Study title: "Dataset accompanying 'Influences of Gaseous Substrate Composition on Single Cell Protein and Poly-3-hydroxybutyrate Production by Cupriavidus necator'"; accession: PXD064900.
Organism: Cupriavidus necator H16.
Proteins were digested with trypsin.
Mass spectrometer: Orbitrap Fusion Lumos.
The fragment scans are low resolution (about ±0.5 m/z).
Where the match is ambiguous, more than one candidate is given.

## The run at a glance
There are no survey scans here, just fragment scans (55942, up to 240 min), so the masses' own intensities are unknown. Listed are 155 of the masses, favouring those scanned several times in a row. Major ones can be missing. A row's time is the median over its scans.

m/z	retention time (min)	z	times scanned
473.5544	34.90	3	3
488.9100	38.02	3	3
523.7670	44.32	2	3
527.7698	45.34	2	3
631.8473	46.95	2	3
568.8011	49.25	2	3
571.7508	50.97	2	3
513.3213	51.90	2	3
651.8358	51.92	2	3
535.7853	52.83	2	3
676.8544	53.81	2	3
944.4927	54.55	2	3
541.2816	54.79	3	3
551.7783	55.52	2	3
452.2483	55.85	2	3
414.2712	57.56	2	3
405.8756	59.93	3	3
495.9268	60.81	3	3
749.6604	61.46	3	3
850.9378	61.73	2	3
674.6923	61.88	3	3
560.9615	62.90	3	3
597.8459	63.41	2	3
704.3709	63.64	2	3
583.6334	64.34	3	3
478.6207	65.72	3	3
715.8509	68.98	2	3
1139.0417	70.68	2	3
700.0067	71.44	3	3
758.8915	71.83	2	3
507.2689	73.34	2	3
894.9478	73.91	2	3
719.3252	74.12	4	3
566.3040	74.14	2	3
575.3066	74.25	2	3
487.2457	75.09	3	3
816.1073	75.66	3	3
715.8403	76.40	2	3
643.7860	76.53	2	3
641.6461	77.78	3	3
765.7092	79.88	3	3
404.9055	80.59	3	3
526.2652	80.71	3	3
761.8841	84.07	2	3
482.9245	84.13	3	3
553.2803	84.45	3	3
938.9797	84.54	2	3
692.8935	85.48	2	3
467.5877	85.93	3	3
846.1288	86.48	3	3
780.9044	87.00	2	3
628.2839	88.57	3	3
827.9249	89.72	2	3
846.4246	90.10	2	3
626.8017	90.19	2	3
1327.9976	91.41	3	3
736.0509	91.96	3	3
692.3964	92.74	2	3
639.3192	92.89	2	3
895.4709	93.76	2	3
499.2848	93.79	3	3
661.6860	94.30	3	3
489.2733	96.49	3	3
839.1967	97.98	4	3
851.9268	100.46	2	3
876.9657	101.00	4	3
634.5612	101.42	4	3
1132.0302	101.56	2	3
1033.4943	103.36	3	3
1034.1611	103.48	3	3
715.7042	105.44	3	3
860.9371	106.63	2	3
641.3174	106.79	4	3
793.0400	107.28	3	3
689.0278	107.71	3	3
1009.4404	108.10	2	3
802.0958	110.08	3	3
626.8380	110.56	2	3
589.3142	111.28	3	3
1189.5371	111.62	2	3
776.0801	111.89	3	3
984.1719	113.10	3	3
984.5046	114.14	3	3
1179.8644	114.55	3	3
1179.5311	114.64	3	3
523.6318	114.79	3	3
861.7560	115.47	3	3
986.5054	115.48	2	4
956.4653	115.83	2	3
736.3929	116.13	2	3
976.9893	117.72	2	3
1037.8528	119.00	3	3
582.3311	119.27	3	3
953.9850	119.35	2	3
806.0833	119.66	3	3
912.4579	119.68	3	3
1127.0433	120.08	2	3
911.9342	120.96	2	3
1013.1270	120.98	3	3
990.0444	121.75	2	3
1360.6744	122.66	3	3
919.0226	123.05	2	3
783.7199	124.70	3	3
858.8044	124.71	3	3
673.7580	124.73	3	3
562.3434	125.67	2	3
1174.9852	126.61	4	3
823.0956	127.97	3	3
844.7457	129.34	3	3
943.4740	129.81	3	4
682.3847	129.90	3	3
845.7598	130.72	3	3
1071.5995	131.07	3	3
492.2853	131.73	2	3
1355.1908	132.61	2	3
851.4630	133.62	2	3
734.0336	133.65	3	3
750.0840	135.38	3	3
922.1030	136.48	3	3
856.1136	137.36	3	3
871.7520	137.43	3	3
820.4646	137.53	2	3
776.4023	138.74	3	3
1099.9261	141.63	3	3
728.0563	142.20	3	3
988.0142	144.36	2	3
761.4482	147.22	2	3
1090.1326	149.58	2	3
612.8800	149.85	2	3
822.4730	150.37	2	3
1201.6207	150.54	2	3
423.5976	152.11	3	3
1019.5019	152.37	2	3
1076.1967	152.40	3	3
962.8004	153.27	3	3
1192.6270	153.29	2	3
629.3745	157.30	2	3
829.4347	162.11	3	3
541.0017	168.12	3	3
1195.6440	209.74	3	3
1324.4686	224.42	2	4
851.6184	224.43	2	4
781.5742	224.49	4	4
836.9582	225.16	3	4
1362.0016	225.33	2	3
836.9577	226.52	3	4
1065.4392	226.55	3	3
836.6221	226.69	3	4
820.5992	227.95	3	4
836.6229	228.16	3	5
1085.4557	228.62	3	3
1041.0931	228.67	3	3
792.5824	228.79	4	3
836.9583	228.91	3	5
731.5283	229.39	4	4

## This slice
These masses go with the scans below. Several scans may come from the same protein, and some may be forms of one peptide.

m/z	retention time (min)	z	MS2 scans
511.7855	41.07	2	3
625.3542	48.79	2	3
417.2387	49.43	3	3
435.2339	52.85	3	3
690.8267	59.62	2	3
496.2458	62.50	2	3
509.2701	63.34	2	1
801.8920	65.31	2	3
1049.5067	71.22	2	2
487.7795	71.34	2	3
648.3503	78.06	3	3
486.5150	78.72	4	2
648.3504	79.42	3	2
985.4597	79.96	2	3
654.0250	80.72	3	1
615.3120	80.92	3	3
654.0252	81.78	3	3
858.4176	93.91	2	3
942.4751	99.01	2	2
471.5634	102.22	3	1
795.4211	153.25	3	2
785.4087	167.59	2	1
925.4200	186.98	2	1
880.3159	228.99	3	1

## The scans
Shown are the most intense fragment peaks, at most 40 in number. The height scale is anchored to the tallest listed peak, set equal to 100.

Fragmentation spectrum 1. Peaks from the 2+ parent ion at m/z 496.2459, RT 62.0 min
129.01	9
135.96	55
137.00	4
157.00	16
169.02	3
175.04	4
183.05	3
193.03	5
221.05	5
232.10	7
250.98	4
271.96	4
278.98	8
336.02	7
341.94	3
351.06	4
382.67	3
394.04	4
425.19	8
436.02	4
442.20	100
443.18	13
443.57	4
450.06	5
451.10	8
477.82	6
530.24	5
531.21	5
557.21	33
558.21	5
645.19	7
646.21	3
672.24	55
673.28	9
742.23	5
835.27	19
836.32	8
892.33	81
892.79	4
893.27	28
Peptide: VGYDDPIGR, probability 0.99
From: NAD-reducing hydrogenase HoxS subunit gamma (hoxU, P22318)
Annotated peaks: 442.20 [y4], 892.33 [y8], 672.24 [y6], 135.96 [imm(Y)], 557.21 [y5], 835.27 [y7], 157.00 [b2], 443.18 [y4 isotope], 673.28 [y6 isotope], 129.01 [a2], 425.19 [y4-17], 836.32 [y7 isotope], 232.10 [y2], 742.23 [b7-18], 558.21 [y5 isotope], 175.04 [y1]

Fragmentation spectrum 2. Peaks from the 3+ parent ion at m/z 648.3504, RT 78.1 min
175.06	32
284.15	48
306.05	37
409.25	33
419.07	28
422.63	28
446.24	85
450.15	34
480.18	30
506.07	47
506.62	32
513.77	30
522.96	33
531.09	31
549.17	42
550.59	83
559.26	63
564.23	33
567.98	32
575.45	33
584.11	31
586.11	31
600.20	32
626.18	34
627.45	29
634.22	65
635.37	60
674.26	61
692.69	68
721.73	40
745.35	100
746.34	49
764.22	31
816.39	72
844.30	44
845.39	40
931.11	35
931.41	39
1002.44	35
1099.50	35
Peptide: [-17.0265]-QKEHKPLPADAADLALSR, probability 0.99
From: Succinate dehydrogenase flavoprotein subunit (sdhA, Q0K8F9)
Annotated peaks: 745.35 [y7], 446.24 [y4], 550.59 [y11^2], 816.39 [y8], 692.69 [b13^2], 634.22 [b5], 559.26 [y5], 674.26 [y6], 746.34 [y7 isotope], 506.07 [b4], 844.30 [b7], 931.41 [y9], 1099.50 [y11], 1002.44 [y10], 564.23 [b10^2], 506.62 [b9^2], 175.06 [y1], 600.20 [b11^2], 480.18 [y14^3], 422.63 [b7^2]

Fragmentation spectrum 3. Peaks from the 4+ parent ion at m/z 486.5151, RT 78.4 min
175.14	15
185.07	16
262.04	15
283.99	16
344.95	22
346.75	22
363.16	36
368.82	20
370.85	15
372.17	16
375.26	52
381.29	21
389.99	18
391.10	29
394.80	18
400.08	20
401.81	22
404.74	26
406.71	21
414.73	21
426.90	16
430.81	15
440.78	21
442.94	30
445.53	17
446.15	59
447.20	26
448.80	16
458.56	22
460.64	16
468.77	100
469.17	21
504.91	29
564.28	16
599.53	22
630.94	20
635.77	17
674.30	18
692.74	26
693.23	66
The same neutral mass as scan 2, at another charge and at about the same time. The peaks in common include that scan's b10^2, y1, y4 and y6.
Peptide: [-17.0265]-QKEHKPLPADAADLALSR, probability 0.99
From: Succinate dehydrogenase flavoprotein subunit (sdhA, Q0K8F9)
Annotated peaks: 693.23 [b13^2], 446.15 [y4], 375.26 [y3], 674.30 [y6], 564.28 [b10^2], 185.07 [b3^2], 262.04 [y2], 175.14 [y1]

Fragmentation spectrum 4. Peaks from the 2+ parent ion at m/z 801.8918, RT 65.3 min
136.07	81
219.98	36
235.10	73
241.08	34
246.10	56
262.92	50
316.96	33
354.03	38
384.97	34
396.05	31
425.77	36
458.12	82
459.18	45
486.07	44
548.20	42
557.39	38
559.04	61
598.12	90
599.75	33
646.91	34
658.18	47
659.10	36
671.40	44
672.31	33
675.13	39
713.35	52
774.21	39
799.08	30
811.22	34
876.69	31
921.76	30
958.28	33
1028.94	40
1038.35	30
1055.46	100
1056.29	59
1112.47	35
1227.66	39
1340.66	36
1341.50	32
Peptide: YVNGNPTADGGVPDVK, probability 0.90
From: Transcriptional accessory protein (tex, Q0KBQ7)
Annotated peaks: 1055.46 [y11], 458.12 [y4], 235.10 [a2], 1056.29 [y11 isotope], 246.10 [y2], 262.92 [b2], 671.40 [y7], 548.20 [b5], 557.39 [y5], 1340.66 [y14], 958.28 [y10], 1341.50 [y14 isotope]

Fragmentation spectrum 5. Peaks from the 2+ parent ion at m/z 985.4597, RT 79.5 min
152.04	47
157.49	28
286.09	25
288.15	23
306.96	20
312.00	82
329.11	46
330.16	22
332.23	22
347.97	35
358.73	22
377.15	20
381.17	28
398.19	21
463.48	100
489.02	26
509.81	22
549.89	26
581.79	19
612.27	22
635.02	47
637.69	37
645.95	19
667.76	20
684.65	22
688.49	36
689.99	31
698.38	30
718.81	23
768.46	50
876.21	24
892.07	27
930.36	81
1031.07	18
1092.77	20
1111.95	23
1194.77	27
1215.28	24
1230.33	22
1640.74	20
Peptide: LQSSSSGEYTQDVANDIR, probability 0.90
From: Succinate dehydrogenase flavoprotein subunit (sdhA, Q0K8F9)
Annotated peaks: 312.00 [b3-17], 930.36 [y8], 329.11 [b3], 1194.77 [y10], 288.15 [y2], 398.19 [b4-18]

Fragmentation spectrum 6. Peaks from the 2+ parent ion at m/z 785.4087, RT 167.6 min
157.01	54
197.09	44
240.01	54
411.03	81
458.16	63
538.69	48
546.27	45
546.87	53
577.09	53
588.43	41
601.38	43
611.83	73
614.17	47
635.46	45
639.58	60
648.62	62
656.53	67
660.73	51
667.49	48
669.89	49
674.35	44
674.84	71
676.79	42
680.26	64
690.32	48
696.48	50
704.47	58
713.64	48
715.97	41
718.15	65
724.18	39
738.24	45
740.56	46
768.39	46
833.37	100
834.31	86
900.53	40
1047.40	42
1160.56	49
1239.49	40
Peptide: RKAGEAGTQAGEPAAR, probability 0.60
From: Transcriptional regulator IclR family (CNECB9_2340010, A0A1K0IDH6), if the peptide is right
Annotated peaks: 157.01 [y1-18], 900.53 [y9]

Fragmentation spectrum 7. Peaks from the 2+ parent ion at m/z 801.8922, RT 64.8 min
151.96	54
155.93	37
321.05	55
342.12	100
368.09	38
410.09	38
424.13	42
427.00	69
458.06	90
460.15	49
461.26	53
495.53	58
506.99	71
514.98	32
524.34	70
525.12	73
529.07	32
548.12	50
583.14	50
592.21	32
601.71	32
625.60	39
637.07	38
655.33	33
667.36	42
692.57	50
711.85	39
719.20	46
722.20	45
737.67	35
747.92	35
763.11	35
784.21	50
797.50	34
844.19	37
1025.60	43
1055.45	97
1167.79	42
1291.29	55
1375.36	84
The same precursor as scan 4. Shared peaks include that scan's b5, y4 and y11.
Peptide: YVNGNPTADGGVPDVK, probability 0.60
From: Transcriptional accessory protein (tex, Q0KBQ7), if the peptide is right
Annotated peaks: 1055.45 [y11], 458.06 [y4], 548.12 [b5]

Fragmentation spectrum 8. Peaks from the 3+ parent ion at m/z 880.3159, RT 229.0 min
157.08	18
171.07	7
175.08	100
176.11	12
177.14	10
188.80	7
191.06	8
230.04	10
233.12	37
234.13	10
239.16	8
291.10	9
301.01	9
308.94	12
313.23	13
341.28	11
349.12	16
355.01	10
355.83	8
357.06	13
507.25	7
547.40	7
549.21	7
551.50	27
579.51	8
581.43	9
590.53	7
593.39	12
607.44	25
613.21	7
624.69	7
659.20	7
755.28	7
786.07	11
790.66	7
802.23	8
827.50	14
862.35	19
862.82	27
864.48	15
Peptide: unidentified

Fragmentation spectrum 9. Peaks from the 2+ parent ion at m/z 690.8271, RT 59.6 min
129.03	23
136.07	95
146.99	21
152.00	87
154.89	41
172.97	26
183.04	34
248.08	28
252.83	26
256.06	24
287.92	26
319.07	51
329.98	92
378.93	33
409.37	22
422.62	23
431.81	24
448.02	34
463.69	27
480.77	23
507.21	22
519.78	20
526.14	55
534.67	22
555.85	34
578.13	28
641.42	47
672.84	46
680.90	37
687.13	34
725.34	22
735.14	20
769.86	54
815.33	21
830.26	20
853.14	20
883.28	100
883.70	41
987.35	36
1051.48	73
Peptide: EAEPASAM[+15.9949]AAAFAK, probability 0.90
From: Transcriptional accessory protein (tex, Q0KBQ7)
Annotated peaks: 883.28 [y9], 329.98 [b3], 1051.48 [y11], 526.14 [y11^2], 183.04 [b2-18], 578.13 [y6], 172.97 [a2], 129.03 [y1-18], 507.21 [y5], 725.34 [y7], 146.99 [y1]

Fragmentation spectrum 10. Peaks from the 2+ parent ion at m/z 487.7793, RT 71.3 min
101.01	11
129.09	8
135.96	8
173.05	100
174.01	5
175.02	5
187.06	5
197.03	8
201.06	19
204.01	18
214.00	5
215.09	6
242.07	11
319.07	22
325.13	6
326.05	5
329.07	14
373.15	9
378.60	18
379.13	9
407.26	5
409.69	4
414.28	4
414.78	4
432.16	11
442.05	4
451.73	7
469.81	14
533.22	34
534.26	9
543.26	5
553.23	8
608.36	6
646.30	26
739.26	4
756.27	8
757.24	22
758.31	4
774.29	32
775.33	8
Peptide: SIQITIDGK, probability 0.99
From: NAD-reducing hydrogenase HoxS subunit gamma (hoxU, P22318)
Annotated peaks: 173.05 [a2], 533.22 [y5], 774.29 [y7], 646.30 [y6], 757.24 [y7-17], 319.07 [y3], 201.06 [b2], 204.01 [y2], 378.60 [y7-18^2], 329.07 [b3], 432.16 [y4], 534.26 [y5 isotope], 775.33 [y7 isotope], 129.09 [y1-18], 756.27 [y7-18], 543.26 [b5], 187.06 [y2-17], 758.31 [y7-17 isotope], 442.05 [b4]

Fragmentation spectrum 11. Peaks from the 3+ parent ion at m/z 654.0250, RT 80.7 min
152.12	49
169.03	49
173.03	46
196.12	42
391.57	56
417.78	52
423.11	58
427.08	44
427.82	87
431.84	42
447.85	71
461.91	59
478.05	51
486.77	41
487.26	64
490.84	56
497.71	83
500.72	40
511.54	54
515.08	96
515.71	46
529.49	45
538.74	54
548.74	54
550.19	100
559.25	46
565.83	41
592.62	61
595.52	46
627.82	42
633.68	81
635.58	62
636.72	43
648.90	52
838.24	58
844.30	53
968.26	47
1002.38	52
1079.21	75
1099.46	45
Compared with scan 2, the neutral mass is about 17.02 Da heavier. The peaks in common include scan 2's y5, y10, y11 and y11^2.
Peptide: QKEHKPLPADAADLALSR, probability 0.60
From: Succinate dehydrogenase flavoprotein subunit (sdhA, Q0K8F9), if the peptide is right
Annotated peaks: 550.19 [y11^2], 1002.38 [y10], 559.25 [y5], 515.71 [b9^2], 1099.46 [y11], 529.49 [b15^3]

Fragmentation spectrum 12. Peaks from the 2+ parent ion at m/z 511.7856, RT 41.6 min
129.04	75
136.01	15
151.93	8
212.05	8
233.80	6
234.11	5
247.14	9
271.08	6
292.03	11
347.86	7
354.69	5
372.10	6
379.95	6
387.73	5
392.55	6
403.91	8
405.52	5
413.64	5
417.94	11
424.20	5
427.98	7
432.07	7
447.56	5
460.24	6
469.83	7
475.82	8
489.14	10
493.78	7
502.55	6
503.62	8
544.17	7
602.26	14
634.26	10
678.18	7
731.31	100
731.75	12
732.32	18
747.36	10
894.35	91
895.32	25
Peptide: KYEIQSVR, probability 0.99
From: NAD-reducing hydrogenase HoxS subunit gamma (hoxU, P22318)
Annotated peaks: 731.31 [y6], 894.35 [y7], 895.32 [y7 isotope], 136.01 [imm(Y)], 602.26 [y5], 292.03 [b2], 634.26 [a5], 489.14 [y4], 447.56 [y7^2]

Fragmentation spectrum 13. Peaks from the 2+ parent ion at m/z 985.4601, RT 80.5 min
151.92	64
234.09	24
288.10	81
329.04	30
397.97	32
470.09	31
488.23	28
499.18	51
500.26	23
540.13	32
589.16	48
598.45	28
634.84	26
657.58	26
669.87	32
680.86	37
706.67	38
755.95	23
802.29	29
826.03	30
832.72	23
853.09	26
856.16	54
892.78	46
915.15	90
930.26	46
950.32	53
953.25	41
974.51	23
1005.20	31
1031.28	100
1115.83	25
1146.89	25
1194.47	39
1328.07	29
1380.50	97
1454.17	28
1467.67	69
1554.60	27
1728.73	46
The same precursor as scan 5. Shared peaks include scan 5's b3, y2, y8 and y10.
Peptide: LQSSSSGEYTQDVANDIR, probability 0.99
From: Succinate dehydrogenase flavoprotein subunit (sdhA, Q0K8F9)
Annotated peaks: 1031.28 [y9], 1380.50 [y12], 288.10 [y2], 1467.67 [y13], 1728.73 [y16], 930.26 [y8], 1194.47 [y10], 397.97 [b4-18], 329.04 [b3], 802.29 [y7], 1554.60 [y14]

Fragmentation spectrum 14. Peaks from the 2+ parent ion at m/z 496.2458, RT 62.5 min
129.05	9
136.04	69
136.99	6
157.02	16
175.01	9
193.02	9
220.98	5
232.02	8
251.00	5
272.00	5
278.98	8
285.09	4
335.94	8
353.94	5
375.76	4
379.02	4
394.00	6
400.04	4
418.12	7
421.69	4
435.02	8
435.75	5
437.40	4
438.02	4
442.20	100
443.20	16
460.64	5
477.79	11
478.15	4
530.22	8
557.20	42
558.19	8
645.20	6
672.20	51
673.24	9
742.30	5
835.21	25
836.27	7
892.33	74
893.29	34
Same precursor as scan 1. The peaks in common include that scan's b2, y1, y2, y4, y5, y6, y7 and y8.
Peptide: VGYDDPIGR, probability 0.99
From: NAD-reducing hydrogenase HoxS subunit gamma (hoxU, P22318)
Annotated peaks: 442.20 [y4], 892.33 [y8], 136.04 [imm(Y)], 672.20 [y6], 557.20 [y5], 893.29 [y8 isotope], 835.21 [y7], 443.20 [y4 isotope], 157.02 [b2], 673.24 [y6 isotope], 175.01 [y1], 129.05 [a2], 558.19 [y5 isotope], 435.02 [b4], 232.02 [y2], 278.98 [y5^2], 836.27 [y7 isotope], 742.30 [b7-18]

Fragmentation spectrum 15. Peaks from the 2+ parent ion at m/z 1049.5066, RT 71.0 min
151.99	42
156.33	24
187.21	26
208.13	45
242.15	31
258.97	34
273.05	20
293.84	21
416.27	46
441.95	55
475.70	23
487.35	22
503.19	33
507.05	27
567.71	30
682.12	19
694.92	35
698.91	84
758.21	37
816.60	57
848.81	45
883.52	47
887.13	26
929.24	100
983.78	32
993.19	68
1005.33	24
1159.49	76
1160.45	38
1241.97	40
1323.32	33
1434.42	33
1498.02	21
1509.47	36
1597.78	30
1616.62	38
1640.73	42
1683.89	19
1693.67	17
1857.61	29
Peptide: LQSSSSGEYTQDVANDIRK, probability 0.90
From: Succinate dehydrogenase flavoprotein subunit (sdhA, Q0K8F9)
Annotated peaks: 929.24 [y17^2], 1159.49 [y10], 993.19 [y18^2], 416.27 [y3], 1160.45 [y10 isotope], 758.21 [b8-18], 503.19 [b5], 242.15 [b2]

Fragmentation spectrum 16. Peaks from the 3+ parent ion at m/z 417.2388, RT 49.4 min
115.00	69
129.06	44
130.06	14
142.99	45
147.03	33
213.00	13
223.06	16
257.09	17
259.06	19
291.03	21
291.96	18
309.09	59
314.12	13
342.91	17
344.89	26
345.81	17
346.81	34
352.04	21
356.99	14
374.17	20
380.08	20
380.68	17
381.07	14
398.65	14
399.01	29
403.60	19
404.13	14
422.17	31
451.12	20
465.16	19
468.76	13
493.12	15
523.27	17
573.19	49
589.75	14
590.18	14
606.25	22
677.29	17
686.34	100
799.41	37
Peptide: AAGNHIIAQNLK, probability 0.99
From: Succinate dehydrogenase flavoprotein subunit (sdhA, Q0K8F9)
Annotated peaks: 686.34 [y6], 115.00 [a2], 573.19 [y5], 142.99 [b2], 129.06 [y1-18], 799.41 [y7], 147.03 [y1], 451.12 [b5], 374.17 [y3], 677.29 [b7], 589.75 [y11^2], 314.12 [b4], 468.76 [y8^2]

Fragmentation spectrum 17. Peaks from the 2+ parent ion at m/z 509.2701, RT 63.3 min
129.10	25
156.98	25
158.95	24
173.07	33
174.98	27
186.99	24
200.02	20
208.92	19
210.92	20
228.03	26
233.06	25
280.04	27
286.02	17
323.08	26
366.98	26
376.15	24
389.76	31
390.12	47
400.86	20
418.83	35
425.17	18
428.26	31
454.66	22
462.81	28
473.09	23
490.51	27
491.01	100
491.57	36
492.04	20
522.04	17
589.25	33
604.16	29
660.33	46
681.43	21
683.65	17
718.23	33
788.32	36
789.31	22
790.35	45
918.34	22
Peptide: VSLNLDGSGR, probability 0.99
From: Imidazoleglycerol-phosphate dehydratase (hisB, Q0K689)
Annotated peaks: 491.01 [y5], 718.23 [y7], 604.16 [y6], 174.98 [y1], 156.98 [y1-18], 158.95 [a2], 186.99 [b2], 376.15 [y4], 473.09 [y5-18], 918.34 [y9]

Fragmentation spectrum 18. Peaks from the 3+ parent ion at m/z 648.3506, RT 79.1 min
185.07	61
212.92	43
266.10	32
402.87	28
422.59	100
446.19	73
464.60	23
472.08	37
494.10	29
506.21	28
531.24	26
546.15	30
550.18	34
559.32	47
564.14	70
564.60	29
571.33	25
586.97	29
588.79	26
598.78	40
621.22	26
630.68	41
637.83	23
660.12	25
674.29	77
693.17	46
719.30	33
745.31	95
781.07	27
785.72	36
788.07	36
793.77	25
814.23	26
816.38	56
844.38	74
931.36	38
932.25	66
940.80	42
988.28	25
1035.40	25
Same precursor as scan 2. The peaks in common include scan 2's b13^2, y4, y5, y6, y7, y8, y9 and y11^2.
Peptide: [-17.0265]-QKEHKPLPADAADLALSR, probability 0.99
From: Succinate dehydrogenase flavoprotein subunit (sdhA, Q0K8F9)
Annotated peaks: 422.59 [b7^2], 745.31 [y7], 674.29 [y6], 844.38 [b7], 446.19 [y4], 564.14 [b10^2], 185.07 [b3^2], 816.38 [y8], 559.32 [y5], 693.17 [b13^2], 931.36 [y9], 788.07 [y15^2], 550.18 [y11^2], 719.30 [y14^2], 506.21 [b4]

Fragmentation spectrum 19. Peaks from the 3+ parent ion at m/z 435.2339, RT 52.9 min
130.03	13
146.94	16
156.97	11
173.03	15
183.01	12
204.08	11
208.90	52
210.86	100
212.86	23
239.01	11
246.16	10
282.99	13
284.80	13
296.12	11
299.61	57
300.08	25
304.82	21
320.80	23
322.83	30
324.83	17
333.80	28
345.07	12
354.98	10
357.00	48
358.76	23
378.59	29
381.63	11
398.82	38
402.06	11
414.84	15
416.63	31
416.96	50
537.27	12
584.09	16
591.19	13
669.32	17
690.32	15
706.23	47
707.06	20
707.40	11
Peptide: RVGYDDPIGRR, probability 0.99
From: NAD-reducing hydrogenase HoxS subunit gamma (hoxU, P22318)
Annotated peaks: 299.61 [y5^2], 357.00 [y6^2], 706.23 [b6], 707.06 [b6 isotope], 414.84 [y7^2], 591.19 [b5], 402.06 [b7^2], 296.12 [b5^2 or b3-17]

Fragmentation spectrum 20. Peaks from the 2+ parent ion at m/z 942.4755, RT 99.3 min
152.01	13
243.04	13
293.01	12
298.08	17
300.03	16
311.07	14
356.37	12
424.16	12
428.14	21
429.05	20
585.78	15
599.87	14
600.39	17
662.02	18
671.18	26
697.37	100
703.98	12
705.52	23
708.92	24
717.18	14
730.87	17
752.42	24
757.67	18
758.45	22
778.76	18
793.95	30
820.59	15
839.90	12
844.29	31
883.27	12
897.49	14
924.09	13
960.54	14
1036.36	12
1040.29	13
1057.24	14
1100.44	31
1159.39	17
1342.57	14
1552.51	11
Peptide: IEIDAELANAM[+15.9949]PPEQVK, probability 0.99
From: NAD-reducing hydrogenase HoxS subunit gamma (hoxU, P22318)
Annotated peaks: 697.37 [y6], 1100.44 [y10], 844.29 [y7], 671.18 [b6], 600.39 [y5], 1342.57 [y12], 1040.29 [b10], 243.04 [b2]

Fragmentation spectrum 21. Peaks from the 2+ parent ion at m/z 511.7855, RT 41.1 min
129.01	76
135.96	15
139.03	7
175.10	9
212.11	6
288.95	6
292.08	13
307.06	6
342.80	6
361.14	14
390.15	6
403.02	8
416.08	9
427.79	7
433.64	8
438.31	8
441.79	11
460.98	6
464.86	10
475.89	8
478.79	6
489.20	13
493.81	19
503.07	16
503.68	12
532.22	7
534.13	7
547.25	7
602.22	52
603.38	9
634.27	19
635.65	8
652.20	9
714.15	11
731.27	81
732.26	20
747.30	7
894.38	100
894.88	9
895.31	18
The same precursor as scan 12. Shared peaks include that scan's b2, y4, y5, y6 and y7.
Peptide: KYEIQSVR, probability 0.99
From: NAD-reducing hydrogenase HoxS subunit gamma (hoxU, P22318)
Annotated peaks: 894.38 [y7], 731.27 [y6], 602.22 [y5], 634.27 [a5], 135.96 [imm(Y)], 361.14 [y3], 489.20 [y4], 292.08 [b2], 503.68 [precursor-17^2], 603.38 [y5 isotope], 175.10 [y1], 403.02 [b3-18], 534.13 [b4]

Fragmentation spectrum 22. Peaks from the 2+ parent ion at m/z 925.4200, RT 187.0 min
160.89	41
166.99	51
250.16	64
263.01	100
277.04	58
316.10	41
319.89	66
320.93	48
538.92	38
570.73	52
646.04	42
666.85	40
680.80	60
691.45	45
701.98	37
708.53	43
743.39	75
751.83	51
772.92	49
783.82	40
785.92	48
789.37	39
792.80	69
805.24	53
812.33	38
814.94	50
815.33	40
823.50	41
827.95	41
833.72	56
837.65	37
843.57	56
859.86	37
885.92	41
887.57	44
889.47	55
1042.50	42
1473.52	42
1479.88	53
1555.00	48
Peptide: unassigned

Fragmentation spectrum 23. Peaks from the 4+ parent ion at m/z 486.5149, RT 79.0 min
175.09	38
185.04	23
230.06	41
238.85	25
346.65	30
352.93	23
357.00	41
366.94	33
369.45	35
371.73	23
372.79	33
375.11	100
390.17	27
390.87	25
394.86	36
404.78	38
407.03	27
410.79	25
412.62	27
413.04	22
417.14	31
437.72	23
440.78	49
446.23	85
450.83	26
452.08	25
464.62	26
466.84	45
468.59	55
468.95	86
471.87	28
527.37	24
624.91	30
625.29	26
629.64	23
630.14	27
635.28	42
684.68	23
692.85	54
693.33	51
The same neutral mass as scan 18, at another charge and at about the same time. Shared peaks include that scan's b3^2, b13^2 and y4.
Peptide: [-17.0265]-QKEHKPLPADAADLALSR, probability 0.90
From: Succinate dehydrogenase flavoprotein subunit (sdhA, Q0K8F9)
Annotated peaks: 375.11 [y3], 446.23 [y4], 692.85 [b13^2], 635.28 [b12^2], 175.09 [y1], 185.04 [b3^2]

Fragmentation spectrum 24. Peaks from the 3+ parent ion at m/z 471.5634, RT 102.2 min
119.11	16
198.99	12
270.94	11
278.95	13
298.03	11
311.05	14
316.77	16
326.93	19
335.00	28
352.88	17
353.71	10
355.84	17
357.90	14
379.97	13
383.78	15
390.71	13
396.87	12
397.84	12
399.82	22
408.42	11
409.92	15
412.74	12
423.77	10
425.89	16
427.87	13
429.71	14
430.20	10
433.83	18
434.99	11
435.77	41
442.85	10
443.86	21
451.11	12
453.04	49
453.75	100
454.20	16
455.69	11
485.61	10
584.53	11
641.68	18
Peptide: none found

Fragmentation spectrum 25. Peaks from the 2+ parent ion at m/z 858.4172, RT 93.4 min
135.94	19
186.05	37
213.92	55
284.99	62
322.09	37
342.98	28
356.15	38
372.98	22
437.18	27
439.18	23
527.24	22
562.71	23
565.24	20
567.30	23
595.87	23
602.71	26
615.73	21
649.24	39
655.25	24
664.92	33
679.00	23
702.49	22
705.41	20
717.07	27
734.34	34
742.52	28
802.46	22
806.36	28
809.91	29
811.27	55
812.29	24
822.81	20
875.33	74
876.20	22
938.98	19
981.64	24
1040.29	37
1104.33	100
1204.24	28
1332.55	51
Peptide: GLNVEVNDPELVDM[+15.9949]R, probability 0.99
From: NAD-reducing hydrogenase HoxS subunit gamma (hoxU, P22318)
Annotated peaks: 1104.33 [y9], 875.33 [y7], 284.99 [b3], 1332.55 [y11], 649.24 [y5], 356.15 [a4], 322.09 [y2], 437.18 [y3], 602.71 [y10^2], 876.20 [y7 isotope]

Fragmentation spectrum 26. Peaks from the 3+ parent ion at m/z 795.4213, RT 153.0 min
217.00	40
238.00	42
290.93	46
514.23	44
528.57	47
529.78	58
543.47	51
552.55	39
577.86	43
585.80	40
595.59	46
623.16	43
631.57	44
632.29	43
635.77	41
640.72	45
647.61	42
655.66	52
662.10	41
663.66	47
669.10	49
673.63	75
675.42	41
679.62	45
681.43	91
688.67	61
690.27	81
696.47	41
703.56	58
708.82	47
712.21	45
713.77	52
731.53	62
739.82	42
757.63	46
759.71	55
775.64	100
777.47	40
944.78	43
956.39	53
Peptide: no peptide assigned

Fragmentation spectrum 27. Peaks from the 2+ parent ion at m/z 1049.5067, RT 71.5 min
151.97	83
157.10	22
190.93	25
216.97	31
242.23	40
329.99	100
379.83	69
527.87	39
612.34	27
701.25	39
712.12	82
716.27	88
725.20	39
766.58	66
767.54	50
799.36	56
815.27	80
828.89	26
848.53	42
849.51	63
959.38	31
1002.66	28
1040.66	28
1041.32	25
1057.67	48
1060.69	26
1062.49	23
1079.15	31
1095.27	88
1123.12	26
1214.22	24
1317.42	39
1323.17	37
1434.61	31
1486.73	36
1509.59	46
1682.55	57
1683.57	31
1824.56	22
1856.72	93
Peptide: LQSSSSGEYTQDVANDIRK, probability 0.90
From: Succinate dehydrogenase flavoprotein subunit (sdhA, Q0K8F9)
Annotated peaks: 1856.72 [y17], 716.27 [y6], 815.27 [y7], 1682.55 [y15 or b16], 242.23 [b2], 1040.66 [precursor-18^2]

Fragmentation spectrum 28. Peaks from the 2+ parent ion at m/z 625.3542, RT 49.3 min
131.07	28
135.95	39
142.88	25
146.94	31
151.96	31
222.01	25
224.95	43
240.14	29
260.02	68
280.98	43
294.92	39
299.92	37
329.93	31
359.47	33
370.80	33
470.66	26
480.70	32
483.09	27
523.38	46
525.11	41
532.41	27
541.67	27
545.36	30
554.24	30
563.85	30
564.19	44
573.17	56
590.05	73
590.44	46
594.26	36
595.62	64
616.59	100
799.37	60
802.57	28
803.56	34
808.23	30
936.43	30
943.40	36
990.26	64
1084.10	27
Same neutral mass as scan 16, in a different charge state and at about the same time. Recurring here: scan 16's b2, y1, y5 and y7.
Peptide: AAGNHIIAQNLK, probability 0.99
From: Succinate dehydrogenase flavoprotein subunit (sdhA, Q0K8F9)
Annotated peaks: 616.59 [precursor-18^2], 260.02 [y2], 990.26 [b10], 799.37 [y7], 573.17 [y5], 564.19 [b6], 146.94 [y1], 936.43 [y8], 554.24 [y10^2], 142.88 [b2]

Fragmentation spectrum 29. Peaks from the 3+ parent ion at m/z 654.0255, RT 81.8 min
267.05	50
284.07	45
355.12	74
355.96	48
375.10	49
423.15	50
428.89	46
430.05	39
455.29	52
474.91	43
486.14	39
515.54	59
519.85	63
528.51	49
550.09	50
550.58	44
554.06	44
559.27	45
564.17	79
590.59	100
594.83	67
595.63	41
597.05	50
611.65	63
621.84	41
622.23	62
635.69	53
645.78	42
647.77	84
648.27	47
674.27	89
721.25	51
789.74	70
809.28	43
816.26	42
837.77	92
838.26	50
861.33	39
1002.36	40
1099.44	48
Relative to scan 18, the neutral mass is about 17.02 Da heavier. Shared peaks include scan 18's y5, y6, y8 and y11^2. Moved by the same mass: that scan's b7 to 861.33.
Peptide: QKEHKPLPADAADLALSR, probability 0.90
From: Succinate dehydrogenase flavoprotein subunit (sdhA, Q0K8F9)
Annotated peaks: 674.27 [y6], 515.54 [b9^2], 550.09 [y11^2], 375.10 [y3], 1099.44 [y11], 648.27 [precursor-18^3], 559.27 [y5], 816.26 [y8], 1002.36 [y10], 861.33 [b7]

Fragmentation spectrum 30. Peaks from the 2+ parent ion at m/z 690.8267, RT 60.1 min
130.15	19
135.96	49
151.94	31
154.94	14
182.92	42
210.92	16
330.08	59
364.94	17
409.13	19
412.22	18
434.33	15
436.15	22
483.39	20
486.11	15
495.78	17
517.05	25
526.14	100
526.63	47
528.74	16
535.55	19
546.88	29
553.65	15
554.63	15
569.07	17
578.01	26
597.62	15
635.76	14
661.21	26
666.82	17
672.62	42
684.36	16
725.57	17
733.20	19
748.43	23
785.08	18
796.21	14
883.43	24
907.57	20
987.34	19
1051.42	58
Same precursor as scan 9. Shared peaks include that scan's b3, y9, y11 and y11^2.
Peptide: EAEPASAM[+15.9949]AAAFAK, probability 0.99
From: Transcriptional accessory protein (tex, Q0KBQ7)
Annotated peaks: 526.14 [y11^2], 330.08 [b3], 1051.42 [y11], 182.92 [b2-18], 883.43 [y9], 436.15 [y4], 409.13 [b4-18], 796.21 [y8]

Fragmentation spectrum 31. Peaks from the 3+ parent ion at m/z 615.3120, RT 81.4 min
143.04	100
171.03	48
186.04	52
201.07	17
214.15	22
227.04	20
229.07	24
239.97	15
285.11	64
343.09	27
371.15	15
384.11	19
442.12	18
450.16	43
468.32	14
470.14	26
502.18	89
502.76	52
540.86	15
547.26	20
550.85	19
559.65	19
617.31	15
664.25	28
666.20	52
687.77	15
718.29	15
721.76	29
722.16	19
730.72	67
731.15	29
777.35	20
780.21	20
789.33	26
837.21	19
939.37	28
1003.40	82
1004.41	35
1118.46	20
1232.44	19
Compared with scan 25, this peptide measures about 128.09 Da heavier. Recurring here: that scan's b3. Moved by the same mass: scan 25's y2 to 450.16 (y3 here), y5 to 777.35 (y6 here), y7 to 1003.40 (y8 here), y9 to 1232.44 (y10 here).
Peptide: GLNVEVNDPELVDM[+15.9949]RK, probability 0.99
From: NAD-reducing hydrogenase HoxS subunit gamma (hoxU, P22318)
Annotated peaks: 143.04 [a2], 502.18 [y8^2], 1003.40 [y8], 730.72 [y12^2], 285.11 [b3], 666.20 [y11^2], 171.03 [b2], 450.16 [y3], 1004.41 [y8 isotope], 721.76 [y12-18^2], 664.25 [y5], 470.14 [b9^2], 780.21 [y13^2], 547.26 [y4-18], 777.35 [y6], 1118.46 [y9], 559.65 [y9^2], 384.11 [b4], 1232.44 [y10], 837.21 [y14^2], 550.85 [y9-18^2]

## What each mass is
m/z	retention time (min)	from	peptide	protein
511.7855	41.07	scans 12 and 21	KYEIQSVR	hoxU
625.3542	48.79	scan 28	AAGNHIIAQNLK	sdhA
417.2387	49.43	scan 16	AAGNHIIAQNLK	sdhA
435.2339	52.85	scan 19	RVGYDDPIGRR	hoxU
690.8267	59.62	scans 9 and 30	EAEPASAM[+15.9949]AAAFAK	tex
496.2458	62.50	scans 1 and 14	VGYDDPIGR	hoxU
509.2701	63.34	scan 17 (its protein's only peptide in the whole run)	VSLNLDGSGR	hisB (rests on one peptide)
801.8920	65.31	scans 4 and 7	YVNGNPTADGGVPDVK	tex
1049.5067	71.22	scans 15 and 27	LQSSSSGEYTQDVANDIRK	sdhA
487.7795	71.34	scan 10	SIQITIDGK	hoxU
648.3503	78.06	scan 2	[-17.0265]-QKEHKPLPADAADLALSR	sdhA
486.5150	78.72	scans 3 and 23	[-17.0265]-QKEHKPLPADAADLALSR	sdhA
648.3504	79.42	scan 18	[-17.0265]-QKEHKPLPADAADLALSR	sdhA
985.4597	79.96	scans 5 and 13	LQSSSSGEYTQDVANDIR	sdhA
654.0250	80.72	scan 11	QKEHKPLPADAADLALSR (uncertain)	sdhA, if the peptide is right
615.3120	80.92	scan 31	GLNVEVNDPELVDM[+15.9949]RK	hoxU
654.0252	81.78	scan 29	QKEHKPLPADAADLALSR	sdhA
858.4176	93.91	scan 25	GLNVEVNDPELVDM[+15.9949]R	hoxU
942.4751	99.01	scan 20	IEIDAELANAM[+15.9949]PPEQVK	hoxU
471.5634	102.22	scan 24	no label	-
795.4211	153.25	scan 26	no label	-
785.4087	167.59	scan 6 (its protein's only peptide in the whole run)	RKAGEAGTQAGEPAAR (uncertain)	Transcriptional regulator IclR family (A0A1K0IDH6), if the peptide is right (rests on one peptide)
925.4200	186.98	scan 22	no label	-
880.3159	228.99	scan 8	no label	-

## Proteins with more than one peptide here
- Scans 1, 10, 12, 14, 19, 20, 21, 25 and 31: 7 peptides of NAD-reducing hydrogenase HoxS subunit gamma (hoxU, P22318). These scans cover residues 2-10, 68-83, 176-192 and 207-225 of its 234 residues.
- Scans 2, 3, 5, 13, 15, 16, 18, 23, 27, 28 and 29: 4 peptides of Succinate dehydrogenase flavoprotein subunit (sdhA, Q0K8F9). These scans cover residues 418-447 and 451-469 of its 592 residues. Scan 11 may belong here too.
- Scans 4, 9 and 30: 2 peptides of Transcriptional accessory protein (tex, Q0KBQ7). These scans cover residues 151-166 and 768-781 of its 784 residues. Scan 7 may belong here too.